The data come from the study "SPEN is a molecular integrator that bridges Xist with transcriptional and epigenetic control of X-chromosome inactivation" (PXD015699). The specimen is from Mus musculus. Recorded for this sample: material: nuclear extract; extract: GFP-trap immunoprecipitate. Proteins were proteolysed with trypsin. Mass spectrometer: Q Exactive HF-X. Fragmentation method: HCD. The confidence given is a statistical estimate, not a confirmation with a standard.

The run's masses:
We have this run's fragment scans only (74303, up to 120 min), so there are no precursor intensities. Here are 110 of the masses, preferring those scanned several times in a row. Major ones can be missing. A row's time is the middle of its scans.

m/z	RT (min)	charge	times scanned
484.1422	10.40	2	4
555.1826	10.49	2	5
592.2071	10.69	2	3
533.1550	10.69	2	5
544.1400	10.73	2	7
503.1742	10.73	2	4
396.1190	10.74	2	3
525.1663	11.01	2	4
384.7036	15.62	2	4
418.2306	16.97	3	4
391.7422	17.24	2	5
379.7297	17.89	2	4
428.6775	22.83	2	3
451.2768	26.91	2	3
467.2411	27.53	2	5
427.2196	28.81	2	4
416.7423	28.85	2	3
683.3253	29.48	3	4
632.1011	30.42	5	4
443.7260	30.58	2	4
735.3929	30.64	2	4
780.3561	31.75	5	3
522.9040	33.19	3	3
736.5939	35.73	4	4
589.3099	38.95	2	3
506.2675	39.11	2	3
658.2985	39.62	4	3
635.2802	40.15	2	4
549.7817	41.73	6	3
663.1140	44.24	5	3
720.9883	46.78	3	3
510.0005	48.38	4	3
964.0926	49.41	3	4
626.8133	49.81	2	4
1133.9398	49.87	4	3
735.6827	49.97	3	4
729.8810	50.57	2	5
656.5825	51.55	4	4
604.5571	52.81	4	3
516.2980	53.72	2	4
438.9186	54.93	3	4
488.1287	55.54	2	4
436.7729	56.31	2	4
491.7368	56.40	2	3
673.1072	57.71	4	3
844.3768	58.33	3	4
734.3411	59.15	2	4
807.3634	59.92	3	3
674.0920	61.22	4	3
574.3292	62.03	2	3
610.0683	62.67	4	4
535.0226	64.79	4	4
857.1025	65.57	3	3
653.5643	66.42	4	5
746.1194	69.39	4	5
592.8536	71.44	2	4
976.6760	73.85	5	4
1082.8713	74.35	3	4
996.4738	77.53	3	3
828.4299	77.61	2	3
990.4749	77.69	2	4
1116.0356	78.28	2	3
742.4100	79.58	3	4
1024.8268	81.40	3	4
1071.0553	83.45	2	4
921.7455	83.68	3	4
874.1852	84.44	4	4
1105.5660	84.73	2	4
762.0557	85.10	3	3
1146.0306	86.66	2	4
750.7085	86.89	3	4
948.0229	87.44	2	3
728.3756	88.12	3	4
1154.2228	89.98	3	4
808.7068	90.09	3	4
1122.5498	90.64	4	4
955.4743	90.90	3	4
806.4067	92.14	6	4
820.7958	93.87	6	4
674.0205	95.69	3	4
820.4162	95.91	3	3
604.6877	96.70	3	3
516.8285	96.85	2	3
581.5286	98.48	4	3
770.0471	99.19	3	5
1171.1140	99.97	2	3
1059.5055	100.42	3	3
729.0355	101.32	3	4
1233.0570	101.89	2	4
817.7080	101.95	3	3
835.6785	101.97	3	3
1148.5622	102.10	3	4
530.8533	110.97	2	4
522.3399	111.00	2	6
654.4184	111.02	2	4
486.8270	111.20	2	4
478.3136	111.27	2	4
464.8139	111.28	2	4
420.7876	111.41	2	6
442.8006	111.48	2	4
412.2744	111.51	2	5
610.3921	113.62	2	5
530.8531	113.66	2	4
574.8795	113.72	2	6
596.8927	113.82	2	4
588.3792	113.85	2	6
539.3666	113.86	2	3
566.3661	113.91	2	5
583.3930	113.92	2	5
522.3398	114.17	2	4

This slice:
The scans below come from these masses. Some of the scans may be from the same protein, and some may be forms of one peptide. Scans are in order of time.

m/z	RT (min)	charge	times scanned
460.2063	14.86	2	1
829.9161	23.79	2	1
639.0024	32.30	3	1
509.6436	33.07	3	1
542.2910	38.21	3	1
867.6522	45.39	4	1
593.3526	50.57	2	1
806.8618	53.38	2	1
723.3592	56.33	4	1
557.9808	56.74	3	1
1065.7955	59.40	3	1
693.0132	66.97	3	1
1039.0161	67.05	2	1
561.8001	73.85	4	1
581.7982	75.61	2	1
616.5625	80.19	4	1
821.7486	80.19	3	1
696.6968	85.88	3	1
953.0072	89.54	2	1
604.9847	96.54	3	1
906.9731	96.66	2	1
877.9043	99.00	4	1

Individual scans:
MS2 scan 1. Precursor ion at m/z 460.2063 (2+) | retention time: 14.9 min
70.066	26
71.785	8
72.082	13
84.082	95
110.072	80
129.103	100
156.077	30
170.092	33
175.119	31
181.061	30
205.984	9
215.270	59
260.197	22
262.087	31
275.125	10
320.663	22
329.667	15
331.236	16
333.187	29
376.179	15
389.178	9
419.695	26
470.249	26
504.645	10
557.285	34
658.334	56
Ranking:
- NM[+15.9949]TSHSAR [0.99]
Labelled peaks: 175.119 y1, 333.187 y3, 470.249 y4, 557.285 y5, 658.334 y6, 329.667 y6^2+, 262.087 b2, 320.663 y6-H2O^2+, 110.072 imm(H)

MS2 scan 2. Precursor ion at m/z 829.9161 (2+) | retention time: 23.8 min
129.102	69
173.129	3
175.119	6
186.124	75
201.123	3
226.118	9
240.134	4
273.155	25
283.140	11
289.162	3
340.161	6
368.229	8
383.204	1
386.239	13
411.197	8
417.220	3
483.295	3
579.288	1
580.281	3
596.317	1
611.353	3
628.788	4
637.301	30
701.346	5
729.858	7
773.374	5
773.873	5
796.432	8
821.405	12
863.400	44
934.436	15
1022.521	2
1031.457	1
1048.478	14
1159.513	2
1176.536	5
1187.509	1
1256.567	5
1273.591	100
Ranking:
- LSGKPQNAPEGYQNR [0.99]
Labelled peaks: 175.119 y1, 289.162 y2, 417.220 y3, 580.281 y4, 637.301 y5, 863.400 y7, 934.436 y8, 1048.478 y9, 1176.536 y10, 1273.591 y11, 701.346 y12^2+, 729.858 y13^2+, 773.374 y14^2+, 201.123 b2, 386.239 b4, 483.295 b5, 611.353 b6, 796.432 b8, 1022.521 b10, 1031.457 y9-NH3, 1159.513 y10-NH3, 1256.567 y11-NH3, 628.788 y11-NH3^2+, 240.134 b3-H2O, 368.229 b4-H2O, 173.129 a2, 821.405 prec-NH3^2+, 186.124 internal GK, 226.118 internal PQ, 273.155 internal SGK, 283.140 internal NAP, 340.161 internal PQN, 411.197 internal PQNA, 773.873 y14^2+ 13C

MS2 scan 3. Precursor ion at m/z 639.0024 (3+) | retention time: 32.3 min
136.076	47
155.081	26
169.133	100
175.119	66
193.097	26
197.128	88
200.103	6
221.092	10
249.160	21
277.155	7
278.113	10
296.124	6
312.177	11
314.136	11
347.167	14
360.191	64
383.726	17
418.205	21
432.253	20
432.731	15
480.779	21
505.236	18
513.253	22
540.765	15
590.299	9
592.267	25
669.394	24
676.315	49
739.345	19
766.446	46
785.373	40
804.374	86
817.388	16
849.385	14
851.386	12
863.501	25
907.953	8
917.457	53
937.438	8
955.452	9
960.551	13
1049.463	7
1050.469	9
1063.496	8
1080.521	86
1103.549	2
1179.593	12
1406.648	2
Ranking:
- QKEQQPTDPPPPPTNLK [0.90]
Labelled peaks: 669.394 y6, 766.446 y7, 383.726 y7^2+, 863.501 y8, 432.253 y8^2+, 960.551 y9, 480.779 y9^2+, 955.452 b8, 937.438 b8-H2O

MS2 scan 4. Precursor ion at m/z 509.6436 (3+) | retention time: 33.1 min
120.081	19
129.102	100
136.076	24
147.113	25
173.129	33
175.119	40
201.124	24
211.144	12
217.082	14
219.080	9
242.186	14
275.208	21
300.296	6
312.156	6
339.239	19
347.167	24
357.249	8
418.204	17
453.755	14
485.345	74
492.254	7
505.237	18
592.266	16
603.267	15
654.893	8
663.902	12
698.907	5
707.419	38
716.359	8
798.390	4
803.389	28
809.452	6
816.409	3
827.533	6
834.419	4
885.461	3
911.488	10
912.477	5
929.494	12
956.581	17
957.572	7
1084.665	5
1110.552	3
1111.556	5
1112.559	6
Ranking:
- LSELKEQTIPLKK [0.99]
Labelled peaks: 147.113 y1, 275.208 y2, 485.345 y4, 827.533 y7, 956.581 y8, 1084.665 y9, 663.902 y11^2+, 707.419 y12^2+, 201.124 b2, 929.494 b8, 129.102 y1-H2O, 654.893 y11-H2O^2+, 698.907 y12-NH3^2+, 312.156 b3-H2O, 911.488 b8-H2O, 173.129 a2, 339.239 internal PLK

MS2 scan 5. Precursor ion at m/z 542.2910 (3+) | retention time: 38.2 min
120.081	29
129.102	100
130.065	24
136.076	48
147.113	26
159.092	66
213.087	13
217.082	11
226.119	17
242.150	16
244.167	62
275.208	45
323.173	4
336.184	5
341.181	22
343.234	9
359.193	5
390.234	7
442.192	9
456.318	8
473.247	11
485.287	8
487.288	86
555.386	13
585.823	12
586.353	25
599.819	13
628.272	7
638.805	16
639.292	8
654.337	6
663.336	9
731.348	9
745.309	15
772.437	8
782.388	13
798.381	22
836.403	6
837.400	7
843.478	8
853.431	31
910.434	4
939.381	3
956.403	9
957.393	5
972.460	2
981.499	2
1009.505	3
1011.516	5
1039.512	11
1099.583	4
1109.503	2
Ranking:
- LQFHAGQAWVPDKK [0.99]
Labelled peaks: 147.113 y1, 275.208 y2, 390.234 y3, 487.288 y4, 586.353 y5, 772.437 y6, 843.478 y7, 1099.583 y10, 242.150 b2, 654.337 b6, 782.388 b7, 853.431 b8, 1039.512 b9, 129.102 y1-H2O, 836.403 b8-NH3, 1011.516 a9, 213.087 internal PD, 341.181 internal PDK, 120.081 imm(F), 159.092 imm(W)

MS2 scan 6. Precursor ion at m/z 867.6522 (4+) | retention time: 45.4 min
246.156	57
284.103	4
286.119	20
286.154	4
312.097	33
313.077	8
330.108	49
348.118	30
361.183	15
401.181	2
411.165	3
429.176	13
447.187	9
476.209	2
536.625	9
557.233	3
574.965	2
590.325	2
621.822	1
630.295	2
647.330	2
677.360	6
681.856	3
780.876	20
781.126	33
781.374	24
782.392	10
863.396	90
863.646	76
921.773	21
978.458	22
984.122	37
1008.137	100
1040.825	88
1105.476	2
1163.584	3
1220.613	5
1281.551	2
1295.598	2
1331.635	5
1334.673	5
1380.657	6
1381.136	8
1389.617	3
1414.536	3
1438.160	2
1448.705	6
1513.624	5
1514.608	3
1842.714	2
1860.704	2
Ranking: no confident match

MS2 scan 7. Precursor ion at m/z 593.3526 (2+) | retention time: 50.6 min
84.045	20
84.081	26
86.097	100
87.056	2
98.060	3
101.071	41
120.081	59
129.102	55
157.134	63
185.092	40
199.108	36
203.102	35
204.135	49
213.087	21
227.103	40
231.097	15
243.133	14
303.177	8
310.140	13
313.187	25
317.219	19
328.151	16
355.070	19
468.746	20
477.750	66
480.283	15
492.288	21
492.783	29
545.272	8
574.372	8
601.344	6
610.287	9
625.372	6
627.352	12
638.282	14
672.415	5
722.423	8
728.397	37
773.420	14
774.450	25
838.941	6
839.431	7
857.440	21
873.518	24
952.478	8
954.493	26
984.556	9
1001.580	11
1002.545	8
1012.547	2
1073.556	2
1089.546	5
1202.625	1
Ranking:
- ALQVAEWLKK [0.90]
Labelled peaks: 574.372 y4, 774.450 y6, 873.518 y7, 1001.580 y8, 313.187 b3, 129.102 y1-H2O, 984.556 y8-NH3, 492.288 y8-H2O^2+, 492.783 y8-NH3^2+, 157.134 a2, 84.045 imm(E-H2O), 84.081 imm(K-NH3), 86.097 imm(L/I), 101.071 imm(Q)
Likely also present: ETPETFYIGK, charge 2, m/z 592.79; its peaks: 204.135 y2, 231.097 b2, 317.219 y3, 328.151 b3, 480.283 y4, 627.352 y5, 728.397 y6, 857.440 y7, 954.493 y8

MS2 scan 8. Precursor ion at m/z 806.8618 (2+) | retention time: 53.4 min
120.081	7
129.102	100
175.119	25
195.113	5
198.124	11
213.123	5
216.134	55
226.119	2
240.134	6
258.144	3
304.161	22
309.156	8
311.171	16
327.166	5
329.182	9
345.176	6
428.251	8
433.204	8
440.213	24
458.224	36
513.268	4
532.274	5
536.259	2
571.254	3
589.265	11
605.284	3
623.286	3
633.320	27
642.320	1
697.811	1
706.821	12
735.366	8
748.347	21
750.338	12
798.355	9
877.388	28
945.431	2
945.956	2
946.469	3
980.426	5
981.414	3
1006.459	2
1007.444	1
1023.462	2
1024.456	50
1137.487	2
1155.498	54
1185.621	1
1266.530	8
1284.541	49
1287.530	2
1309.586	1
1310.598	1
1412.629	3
Ranking:
- [+42.0106]-ASKEMFEDTVEER [0.99]
Labelled peaks: 175.119 y1, 304.161 y2, 433.204 y3, 532.274 y4, 633.320 y5, 748.347 y6, 877.388 y7, 1024.456 y8, 1155.498 y9, 1284.541 y10, 1412.629 y11, 706.821 y11^2+, 750.338 y12^2+, 329.182 b3, 458.224 b4, 589.265 b5, 1137.487 y9-H2O, 1266.530 y10-H2O, 697.811 y11-H2O^2+, 311.171 b3-H2O, 440.213 b4-H2O, 571.254 b5-H2O, 798.355 prec-NH3^2+, 198.124 internal SK-H2O, 216.134 internal SK, 240.134 internal KE-H2O, 258.144 internal KE, 327.166 internal SKE-H2O, 345.176 internal SKE, 120.081 imm(F)

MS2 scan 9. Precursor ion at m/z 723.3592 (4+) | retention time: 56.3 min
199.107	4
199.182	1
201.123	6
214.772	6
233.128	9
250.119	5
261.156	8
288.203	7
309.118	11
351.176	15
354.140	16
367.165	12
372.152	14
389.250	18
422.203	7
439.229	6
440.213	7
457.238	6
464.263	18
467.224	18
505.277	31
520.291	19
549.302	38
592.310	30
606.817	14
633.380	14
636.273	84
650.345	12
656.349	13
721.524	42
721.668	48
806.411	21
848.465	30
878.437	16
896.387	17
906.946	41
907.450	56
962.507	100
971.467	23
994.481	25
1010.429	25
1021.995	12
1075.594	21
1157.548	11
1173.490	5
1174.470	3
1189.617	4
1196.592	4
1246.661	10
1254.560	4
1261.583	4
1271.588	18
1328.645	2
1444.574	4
Ranking:
- NVHLWTPTEGGSWNVDQRPFVGHTR [0.90]
Labelled peaks: 549.302 y9^2+, 606.817 y10^2+, 656.349 y11^2+, 806.411 y13^2+, 878.437 y15^2+, 906.946 y16^2+, 971.467 y17^2+, 1021.995 y18^2+, 351.176 b3, 464.263 b4, 650.345 b5, 1261.583 b12-H2O
Likely also present: SRDYNPYNYSDSISPFNK, charge 3, m/z 723.00; its peaks: 261.156 y2, 505.277 y4, 592.310 y5, 636.273 b5, 896.387 b7, 907.450 y8, 994.481 y9, 1010.429 b8, 1157.548 y10, 1173.490 b9, 1271.588 y11

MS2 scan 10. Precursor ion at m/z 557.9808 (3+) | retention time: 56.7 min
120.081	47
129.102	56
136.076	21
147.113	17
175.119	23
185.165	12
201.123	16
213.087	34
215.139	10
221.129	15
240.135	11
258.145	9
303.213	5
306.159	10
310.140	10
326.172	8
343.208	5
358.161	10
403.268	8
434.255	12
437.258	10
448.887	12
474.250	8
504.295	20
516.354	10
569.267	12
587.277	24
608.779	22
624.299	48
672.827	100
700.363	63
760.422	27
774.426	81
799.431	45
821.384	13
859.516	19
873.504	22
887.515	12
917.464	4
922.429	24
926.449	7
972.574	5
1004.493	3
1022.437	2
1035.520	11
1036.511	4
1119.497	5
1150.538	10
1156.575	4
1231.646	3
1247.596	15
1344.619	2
Ranking:
- DRDISLVIEDLKQK [0.99]
Labelled peaks: 147.113 y1, 403.268 y3, 516.354 y4, 760.422 y6, 873.504 y7, 437.258 y7^2+, 972.574 y8, 587.277 b5, 700.363 b6, 799.431 b7, 1156.575 b10, 129.102 y1-H2O, 258.145 y2-NH3, 569.267 b5-H2O, 358.161 internal IED
Likely also present: SRLFVGNLPPDITEEEMRK, charge 4, m/z 558.54; its peaks: 303.213 y2, 434.255 y3, 504.295 b4, 774.426 b7, 821.384 y6, 887.515 b8, 922.429 y7, 1035.520 y8, 1150.538 y9, 1247.596 y10

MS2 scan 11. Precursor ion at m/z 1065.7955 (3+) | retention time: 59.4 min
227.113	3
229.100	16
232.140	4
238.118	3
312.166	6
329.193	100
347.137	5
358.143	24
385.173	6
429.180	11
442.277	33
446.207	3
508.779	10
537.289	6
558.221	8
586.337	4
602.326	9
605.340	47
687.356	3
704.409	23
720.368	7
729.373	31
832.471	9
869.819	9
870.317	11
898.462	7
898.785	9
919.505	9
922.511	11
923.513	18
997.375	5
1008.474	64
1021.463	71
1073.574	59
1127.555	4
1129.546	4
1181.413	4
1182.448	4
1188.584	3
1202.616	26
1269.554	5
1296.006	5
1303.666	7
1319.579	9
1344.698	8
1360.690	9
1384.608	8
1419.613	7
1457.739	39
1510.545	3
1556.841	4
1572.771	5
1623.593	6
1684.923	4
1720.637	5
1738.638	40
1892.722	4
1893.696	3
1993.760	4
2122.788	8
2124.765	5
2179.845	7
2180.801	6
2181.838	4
Ranking: no confident match

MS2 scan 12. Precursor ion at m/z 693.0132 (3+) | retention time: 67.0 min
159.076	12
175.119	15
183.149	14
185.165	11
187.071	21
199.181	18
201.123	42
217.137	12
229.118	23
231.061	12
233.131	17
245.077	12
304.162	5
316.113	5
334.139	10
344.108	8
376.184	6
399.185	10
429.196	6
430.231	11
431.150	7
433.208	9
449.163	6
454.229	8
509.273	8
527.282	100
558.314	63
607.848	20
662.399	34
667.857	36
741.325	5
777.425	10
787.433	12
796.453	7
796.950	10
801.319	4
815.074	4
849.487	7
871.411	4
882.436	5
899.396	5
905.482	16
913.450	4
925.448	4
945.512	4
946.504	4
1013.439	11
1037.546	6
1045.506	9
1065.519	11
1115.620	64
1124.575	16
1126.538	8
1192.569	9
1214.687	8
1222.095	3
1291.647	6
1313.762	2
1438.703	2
Ranking:
- ADEDGFEVVPIQDPVKYR [0.99]
Labelled peaks: 175.119 y1, 662.399 y5, 777.425 y6, 905.482 y7, 1115.620 y9, 558.314 y9^2+, 1214.687 y10, 607.848 y10^2+, 1313.762 y11, 187.071 b2, 316.113 b3, 159.076 a2, 334.139 internal GFE, 376.184 internal FEV, 433.208 internal GFEV, 449.163 internal EDGF, 454.229 internal PIQD

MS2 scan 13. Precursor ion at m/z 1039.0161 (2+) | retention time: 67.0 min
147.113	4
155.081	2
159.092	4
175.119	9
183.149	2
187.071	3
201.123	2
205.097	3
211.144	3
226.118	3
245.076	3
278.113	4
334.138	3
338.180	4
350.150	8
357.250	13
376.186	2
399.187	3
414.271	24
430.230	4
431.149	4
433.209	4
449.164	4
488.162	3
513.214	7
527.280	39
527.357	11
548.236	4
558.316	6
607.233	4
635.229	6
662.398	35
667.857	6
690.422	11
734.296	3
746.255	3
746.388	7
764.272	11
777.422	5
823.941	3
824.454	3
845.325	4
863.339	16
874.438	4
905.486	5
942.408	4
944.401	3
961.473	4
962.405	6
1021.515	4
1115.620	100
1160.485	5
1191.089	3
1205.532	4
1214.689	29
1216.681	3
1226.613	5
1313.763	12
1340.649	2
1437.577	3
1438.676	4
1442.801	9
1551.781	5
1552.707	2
Same neutral mass as scan 12, in a different charge state and at about the same time. Shared peaks include that scan's y1, y5, y6, y7, y9, y9^2+, y10 and y11.
Ranking:
- ADEDGFEVVPIQDPVKYR [0.99]
Labelled peaks: 175.119 y1, 338.180 y2, 662.398 y5, 777.422 y6, 905.486 y7, 1115.620 y9, 558.316 y9^2+, 1214.689 y10, 1313.763 y11, 1442.801 y12, 823.941 y14^2+, 187.071 b2, 488.162 b5, 635.229 b6, 764.272 b7, 863.339 b8, 962.405 b9, 746.255 b7-H2O, 845.325 b8-H2O, 944.401 b9-H2O, 607.233 a6, 183.149 internal PI-CO, 205.097 internal GF, 211.144 internal PI, 245.076 internal DE, 334.138 internal GFE, 376.186 internal FEV, 433.209 internal GFEV, 449.164 internal EDGF

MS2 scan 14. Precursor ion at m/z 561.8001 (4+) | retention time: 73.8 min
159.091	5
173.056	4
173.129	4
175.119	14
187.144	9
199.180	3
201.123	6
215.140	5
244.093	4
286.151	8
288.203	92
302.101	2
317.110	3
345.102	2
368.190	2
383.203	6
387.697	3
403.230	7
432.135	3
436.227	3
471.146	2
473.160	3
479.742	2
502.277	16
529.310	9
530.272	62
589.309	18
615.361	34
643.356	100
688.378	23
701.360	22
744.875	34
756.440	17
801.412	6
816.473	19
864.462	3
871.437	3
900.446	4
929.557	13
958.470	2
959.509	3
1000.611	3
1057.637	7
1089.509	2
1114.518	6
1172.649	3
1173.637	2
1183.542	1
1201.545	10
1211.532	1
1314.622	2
Ranking:
- REPFLLSGGDDGALKVWDLR [0.99]
Labelled peaks: 175.119 y1, 288.203 y2, 403.230 y3, 589.309 y4, 688.378 y5, 816.473 y6, 929.557 y7, 529.310 y9^2+, 1172.649 y10, 701.360 y13^2+, 744.875 y14^2+, 801.412 y15^2+, 286.151 b2, 383.203 b3, 530.272 b4, 643.356 b5, 756.440 b6, 502.277 a4, 615.361 a5, 173.056 internal GD, 173.129 internal LS-CO, 201.123 internal LS, 244.093 internal DGA, 317.110 internal SGGD, 345.102 internal GGDD, 159.091 imm(W)

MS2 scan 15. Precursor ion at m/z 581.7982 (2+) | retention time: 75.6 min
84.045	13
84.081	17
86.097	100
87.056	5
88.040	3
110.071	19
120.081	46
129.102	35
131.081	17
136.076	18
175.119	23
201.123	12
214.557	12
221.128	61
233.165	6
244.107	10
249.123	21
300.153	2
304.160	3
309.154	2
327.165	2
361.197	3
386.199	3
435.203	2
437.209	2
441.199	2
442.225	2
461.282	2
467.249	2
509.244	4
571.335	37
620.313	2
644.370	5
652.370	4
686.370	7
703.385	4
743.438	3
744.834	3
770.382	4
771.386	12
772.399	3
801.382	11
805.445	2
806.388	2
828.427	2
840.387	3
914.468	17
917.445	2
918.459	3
Ranking:
- TFLDDPIWR [0.99]
Labelled peaks: 175.119 y1, 361.197 y2, 571.335 y4, 801.382 y6, 914.468 y7, 249.123 b2, 221.128 a2, 441.199 internal LDDP, 86.097 imm(L/I), 88.040 imm(D), 120.081 imm(F)

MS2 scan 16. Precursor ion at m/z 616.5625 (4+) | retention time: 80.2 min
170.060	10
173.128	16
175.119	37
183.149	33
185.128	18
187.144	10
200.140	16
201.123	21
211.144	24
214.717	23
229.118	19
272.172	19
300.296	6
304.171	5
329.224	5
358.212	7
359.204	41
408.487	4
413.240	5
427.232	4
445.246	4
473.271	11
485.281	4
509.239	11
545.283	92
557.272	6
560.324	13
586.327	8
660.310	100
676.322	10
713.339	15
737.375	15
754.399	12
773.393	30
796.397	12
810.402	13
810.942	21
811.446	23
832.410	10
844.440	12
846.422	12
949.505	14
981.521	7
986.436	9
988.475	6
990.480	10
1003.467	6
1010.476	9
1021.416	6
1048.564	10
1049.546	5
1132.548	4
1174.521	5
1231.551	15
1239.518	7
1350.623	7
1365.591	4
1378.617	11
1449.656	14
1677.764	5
Ranking:
- IKPIFSFAGHMGEGFALDWSPR [0.90]
Labelled peaks: 175.119 y1, 272.172 y2, 359.204 y3, 545.283 y4, 660.310 y5, 773.393 y6, 810.402 b15^2+, 358.212 internal PIF, 445.246 internal PIFS

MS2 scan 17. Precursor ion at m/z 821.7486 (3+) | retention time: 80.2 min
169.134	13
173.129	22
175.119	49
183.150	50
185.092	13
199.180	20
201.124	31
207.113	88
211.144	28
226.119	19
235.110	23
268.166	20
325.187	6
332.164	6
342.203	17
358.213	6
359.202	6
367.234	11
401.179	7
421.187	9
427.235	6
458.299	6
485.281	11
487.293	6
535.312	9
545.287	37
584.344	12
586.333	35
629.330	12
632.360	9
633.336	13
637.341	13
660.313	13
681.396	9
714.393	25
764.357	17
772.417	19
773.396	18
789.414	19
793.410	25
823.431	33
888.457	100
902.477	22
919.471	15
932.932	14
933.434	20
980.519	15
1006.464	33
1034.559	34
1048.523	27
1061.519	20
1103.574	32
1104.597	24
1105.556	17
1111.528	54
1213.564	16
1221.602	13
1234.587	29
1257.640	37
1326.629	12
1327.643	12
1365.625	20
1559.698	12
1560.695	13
The same neutral mass as scan 16, in a different charge state and at about the same time. Shared peaks include that scan's y1, y3, y4, y5 and y6.
Ranking:
- IKPIFSFAGHMGEGFALDWSPR [0.99]
Labelled peaks: 175.119 y1, 359.202 y3, 545.287 y4, 660.313 y5, 773.396 y6, 1048.523 y9, 1234.587 y11, 1365.625 y12, 1559.698 y14, 932.932 y17^2+, 1006.464 y18^2+, 1111.528 y20^2+, 902.477 b17^2+, 358.213 internal PIF, 933.434 y17^2+ 13C, 1560.695 y14 13C

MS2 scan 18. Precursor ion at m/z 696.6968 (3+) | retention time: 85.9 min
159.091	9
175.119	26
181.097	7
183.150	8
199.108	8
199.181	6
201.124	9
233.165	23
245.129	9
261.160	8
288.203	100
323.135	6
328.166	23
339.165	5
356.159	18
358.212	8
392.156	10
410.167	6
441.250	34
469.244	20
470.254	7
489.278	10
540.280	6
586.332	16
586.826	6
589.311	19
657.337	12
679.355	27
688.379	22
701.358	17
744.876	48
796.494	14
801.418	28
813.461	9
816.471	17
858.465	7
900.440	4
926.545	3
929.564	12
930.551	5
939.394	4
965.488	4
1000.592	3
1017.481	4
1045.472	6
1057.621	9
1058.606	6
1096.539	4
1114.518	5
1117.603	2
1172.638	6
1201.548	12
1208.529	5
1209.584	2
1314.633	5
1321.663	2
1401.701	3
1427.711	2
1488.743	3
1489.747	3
Relative to scan 14, the neutral mass is about 156.10 Da lighter. Shared peaks include that scan's y2, y4, y5, y6, y7, y10, y13^2+ and y14^2+.
Ranking:
- EPFLLSGGDDGALKVWDLR [0.99]
Labelled peaks: 175.119 y1, 288.203 y2, 589.311 y4, 688.379 y5, 816.471 y6, 929.564 y7, 1000.592 y8, 1057.621 y9, 1172.638 y10, 586.826 y10^2+, 1401.701 y13, 701.358 y13^2+, 1488.743 y14, 744.876 y14^2+, 801.418 b8, 356.159 b3-H2O, 469.244 b4-H2O, 199.108 a2, 201.124 internal LS, 233.165 internal FL-CO, 245.129 internal PF, 261.160 internal FL, 358.212 internal PFL, 159.091 imm(W), 1489.747 y14 13C

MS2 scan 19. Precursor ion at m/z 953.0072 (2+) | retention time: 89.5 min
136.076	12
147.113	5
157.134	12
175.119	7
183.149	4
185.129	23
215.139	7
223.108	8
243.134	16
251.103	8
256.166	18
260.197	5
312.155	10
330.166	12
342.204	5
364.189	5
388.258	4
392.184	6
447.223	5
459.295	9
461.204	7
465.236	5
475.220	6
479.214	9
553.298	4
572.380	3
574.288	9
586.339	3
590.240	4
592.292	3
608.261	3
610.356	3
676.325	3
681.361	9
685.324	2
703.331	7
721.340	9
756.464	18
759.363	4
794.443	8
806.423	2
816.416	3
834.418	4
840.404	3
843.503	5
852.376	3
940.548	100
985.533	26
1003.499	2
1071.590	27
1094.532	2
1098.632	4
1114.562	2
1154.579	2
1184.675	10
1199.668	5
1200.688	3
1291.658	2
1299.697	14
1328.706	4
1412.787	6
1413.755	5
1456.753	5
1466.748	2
Ranking:
- LESYLDLMPSPSLAQLK [0.99]
Labelled peaks: 147.113 y1, 260.197 y2, 388.258 y3, 459.295 y4, 572.380 y5, 756.464 y7, 843.503 y8, 940.548 y9, 1071.590 y10, 1184.675 y11, 1299.697 y12, 1412.787 y13, 243.134 b2, 330.166 b3, 721.340 b6, 834.418 b7, 312.155 b3-H2O, 475.220 b4-H2O, 703.331 b6-H2O, 816.416 b7-H2O, 215.139 a2, 157.134 internal LA-CO, 185.129 internal LA, 223.108 internal SY-CO, 251.103 internal SY, 342.204 internal LDL, 364.189 internal SYL, 392.184 internal YLD, 479.214 internal SYLD, 553.298 internal PSPSLA, 610.356 internal PSLAQL, 136.076 imm(Y)

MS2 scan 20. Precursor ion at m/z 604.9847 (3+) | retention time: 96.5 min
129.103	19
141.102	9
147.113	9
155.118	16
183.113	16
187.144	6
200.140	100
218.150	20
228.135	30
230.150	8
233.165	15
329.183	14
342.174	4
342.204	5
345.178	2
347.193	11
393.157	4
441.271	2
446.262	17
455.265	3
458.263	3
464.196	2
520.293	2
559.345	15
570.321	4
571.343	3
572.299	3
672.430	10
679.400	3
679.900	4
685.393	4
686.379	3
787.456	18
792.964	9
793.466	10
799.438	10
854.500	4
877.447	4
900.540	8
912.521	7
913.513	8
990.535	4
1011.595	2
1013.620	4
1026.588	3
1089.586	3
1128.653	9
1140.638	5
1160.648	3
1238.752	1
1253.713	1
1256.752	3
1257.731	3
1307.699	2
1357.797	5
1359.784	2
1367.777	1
Ranking:
- FINMFAVLDELKNMK [0.90]
Labelled peaks: 147.113 y1, 520.293 y4, 877.447 y7, 990.535 y8, 1089.586 y9, 1160.648 y10, 1307.699 y11, 129.103 y1-H2O, 572.299 y10-NH3^2+, 233.165 a2
Likely also present: NINITKDLLDLLVEAK, charge 3, m/z 604.69; its peaks: 218.150 y2, 228.135 b2, 347.193 y3, 446.262 y4, 455.265 b4, 559.345 y5, 672.430 y6, 787.456 y7, 799.438 b7, 900.540 y8, 912.521 b8, 1013.620 y9, 1128.653 y10, 1253.713 b11, 1256.752 y11, 1357.797 y12

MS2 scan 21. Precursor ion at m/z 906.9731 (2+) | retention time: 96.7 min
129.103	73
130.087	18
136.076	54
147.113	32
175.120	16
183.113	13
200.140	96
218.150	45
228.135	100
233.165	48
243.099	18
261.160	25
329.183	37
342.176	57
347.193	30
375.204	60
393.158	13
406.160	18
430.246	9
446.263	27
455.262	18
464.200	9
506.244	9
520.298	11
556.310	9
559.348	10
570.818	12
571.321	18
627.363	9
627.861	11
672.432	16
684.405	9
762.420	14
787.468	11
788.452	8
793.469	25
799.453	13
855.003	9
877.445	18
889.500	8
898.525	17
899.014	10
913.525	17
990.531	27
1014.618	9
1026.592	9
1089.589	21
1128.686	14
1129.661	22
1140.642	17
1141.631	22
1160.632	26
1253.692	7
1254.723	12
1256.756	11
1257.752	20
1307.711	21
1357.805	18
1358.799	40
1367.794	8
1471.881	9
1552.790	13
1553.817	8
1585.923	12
Same neutral mass as scan 20, in a different charge state and at about the same time. Recurring here: scan 20's y1, y7, y8, y9, y10 and y11.
Ranking:
- FINMFAVLDELKNMK [0.99]
Labelled peaks: 147.113 y1, 762.420 y6, 877.445 y7, 990.531 y8, 1089.589 y9, 1160.632 y10, 1307.711 y11, 1552.790 y13, 261.160 b2, 375.204 b3, 506.244 b4, 129.103 y1-H2O, 130.087 y1-NH3, 233.165 a2, 393.158 internal NMF, 464.200 internal NMFA
Likely also present: NINITKDLLDLLVEAK, charge 2, m/z 906.53; its peaks: 218.150 y2, 228.135 b2, 342.176 b3, 347.193 y3, 446.263 y4, 455.262 b4, 556.310 b5, 559.348 y5, 672.432 y6, 684.405 b6, 1256.756 y11, 1357.805 y12

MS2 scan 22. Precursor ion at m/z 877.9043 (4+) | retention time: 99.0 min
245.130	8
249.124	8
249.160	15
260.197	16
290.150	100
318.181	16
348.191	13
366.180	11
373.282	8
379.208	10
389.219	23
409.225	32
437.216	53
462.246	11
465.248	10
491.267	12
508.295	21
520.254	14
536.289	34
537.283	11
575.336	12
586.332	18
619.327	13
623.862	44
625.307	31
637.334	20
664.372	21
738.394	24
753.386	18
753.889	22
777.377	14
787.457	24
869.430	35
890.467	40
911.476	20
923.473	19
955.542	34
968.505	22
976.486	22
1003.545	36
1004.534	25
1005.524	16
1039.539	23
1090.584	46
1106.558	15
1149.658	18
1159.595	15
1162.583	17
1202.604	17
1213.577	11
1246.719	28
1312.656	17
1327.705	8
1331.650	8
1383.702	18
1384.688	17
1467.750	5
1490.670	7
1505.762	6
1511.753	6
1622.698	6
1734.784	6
Ranking:
- YIEQATVHSSMNEMLEEGQEYAVMLYTWR [0.90]
Labelled peaks: 462.246 y3, 625.307 y4, 738.394 y5, 869.430 y6, 968.505 y7, 1039.539 y8, 1202.604 y9, 1331.650 y10, 1490.670 b13, 1734.784 b15, 249.160 a2

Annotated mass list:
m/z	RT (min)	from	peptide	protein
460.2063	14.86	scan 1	NM[+15.9949]TSHSAR	Cdc20
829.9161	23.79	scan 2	LSGKPQNAPEGYQNR	Cdc20
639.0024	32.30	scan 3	QKEQQPTDPPPPPTNLK	Ftsj3
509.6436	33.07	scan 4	LSELKEQTIPLKK	Haus1
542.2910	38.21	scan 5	LQFHAGQAWVPDKK	Dppa4
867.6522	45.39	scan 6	unknown	-
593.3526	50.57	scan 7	ALQVAEWLKK	Haus1
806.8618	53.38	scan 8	[+42.0106]-ASKEMFEDTVEER	Rbbp7
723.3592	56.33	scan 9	NVHLWTPTEGGSWNVDQRPFVGHTR	Grwd1
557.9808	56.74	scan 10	DRDISLVIEDLKQK	Haus1
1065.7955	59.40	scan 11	unknown	-
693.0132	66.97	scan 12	ADEDGFEVVPIQDPVKYR	Ftsj3
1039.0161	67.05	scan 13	ADEDGFEVVPIQDPVKYR	Ftsj3
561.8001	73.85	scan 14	REPFLLSGGDDGALKVWDLR	Grwd1
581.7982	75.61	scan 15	TFLDDPIWR	Cyfip1
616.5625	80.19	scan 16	IKPIFSFAGHMGEGFALDWSPR	Grwd1
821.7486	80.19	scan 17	IKPIFSFAGHMGEGFALDWSPR	Grwd1
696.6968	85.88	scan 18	EPFLLSGGDDGALKVWDLR	Grwd1
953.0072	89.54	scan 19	LESYLDLMPSPSLAQLK	Haus1
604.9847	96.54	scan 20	FINMFAVLDELKNMK	Cyfip1 (or a close relative)
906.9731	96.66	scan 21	FINMFAVLDELKNMK	Cyfip1 (or a close relative)
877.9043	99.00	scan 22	YIEQATVHSSMNEMLEEGQEYAVMLYTWR	Cyfip1

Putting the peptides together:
- Scans 1 and 2: 2 peptides of Cell division cycle protein 20 homolog (Cdc20, Q9JJ66). These scans cover residues 133-147 and 263-270 of its 499 residues.
- Scans 3, 12 and 13: 2 peptides of pre-rRNA 2'-O-ribose RNA methyltransferase FTSJ3 (Ftsj3, Q9DBE9). These scans cover residues 555-571 and 635-652 of its 838 residues.
- Scans 4, 7, 10 and 19: 4 peptides of HAUS augmin-like complex subunit 1 (Haus1, Q8BHX1). These scans cover residues 8-17, 48-61, 224-236 and 238-254 of its 278 residues.
- Scans 9, 14, 16, 17 and 18: 4 peptides of Glutamate-rich WD repeat-containing protein 1 (Grwd1, Q810D6). These scans cover residues 204-225, 238-262 and 319-338 of its 446 residues.
- Scans 15, 20, 21 and 22: 3 peptides of Cytoplasmic FMR1-interacting protein 1 (Cyfip1, Q7TMB8). These scans cover residues 59-87, 164-178 and 1102-1110 of its 1253 residues. 1 of the peptides could also come from a close relative.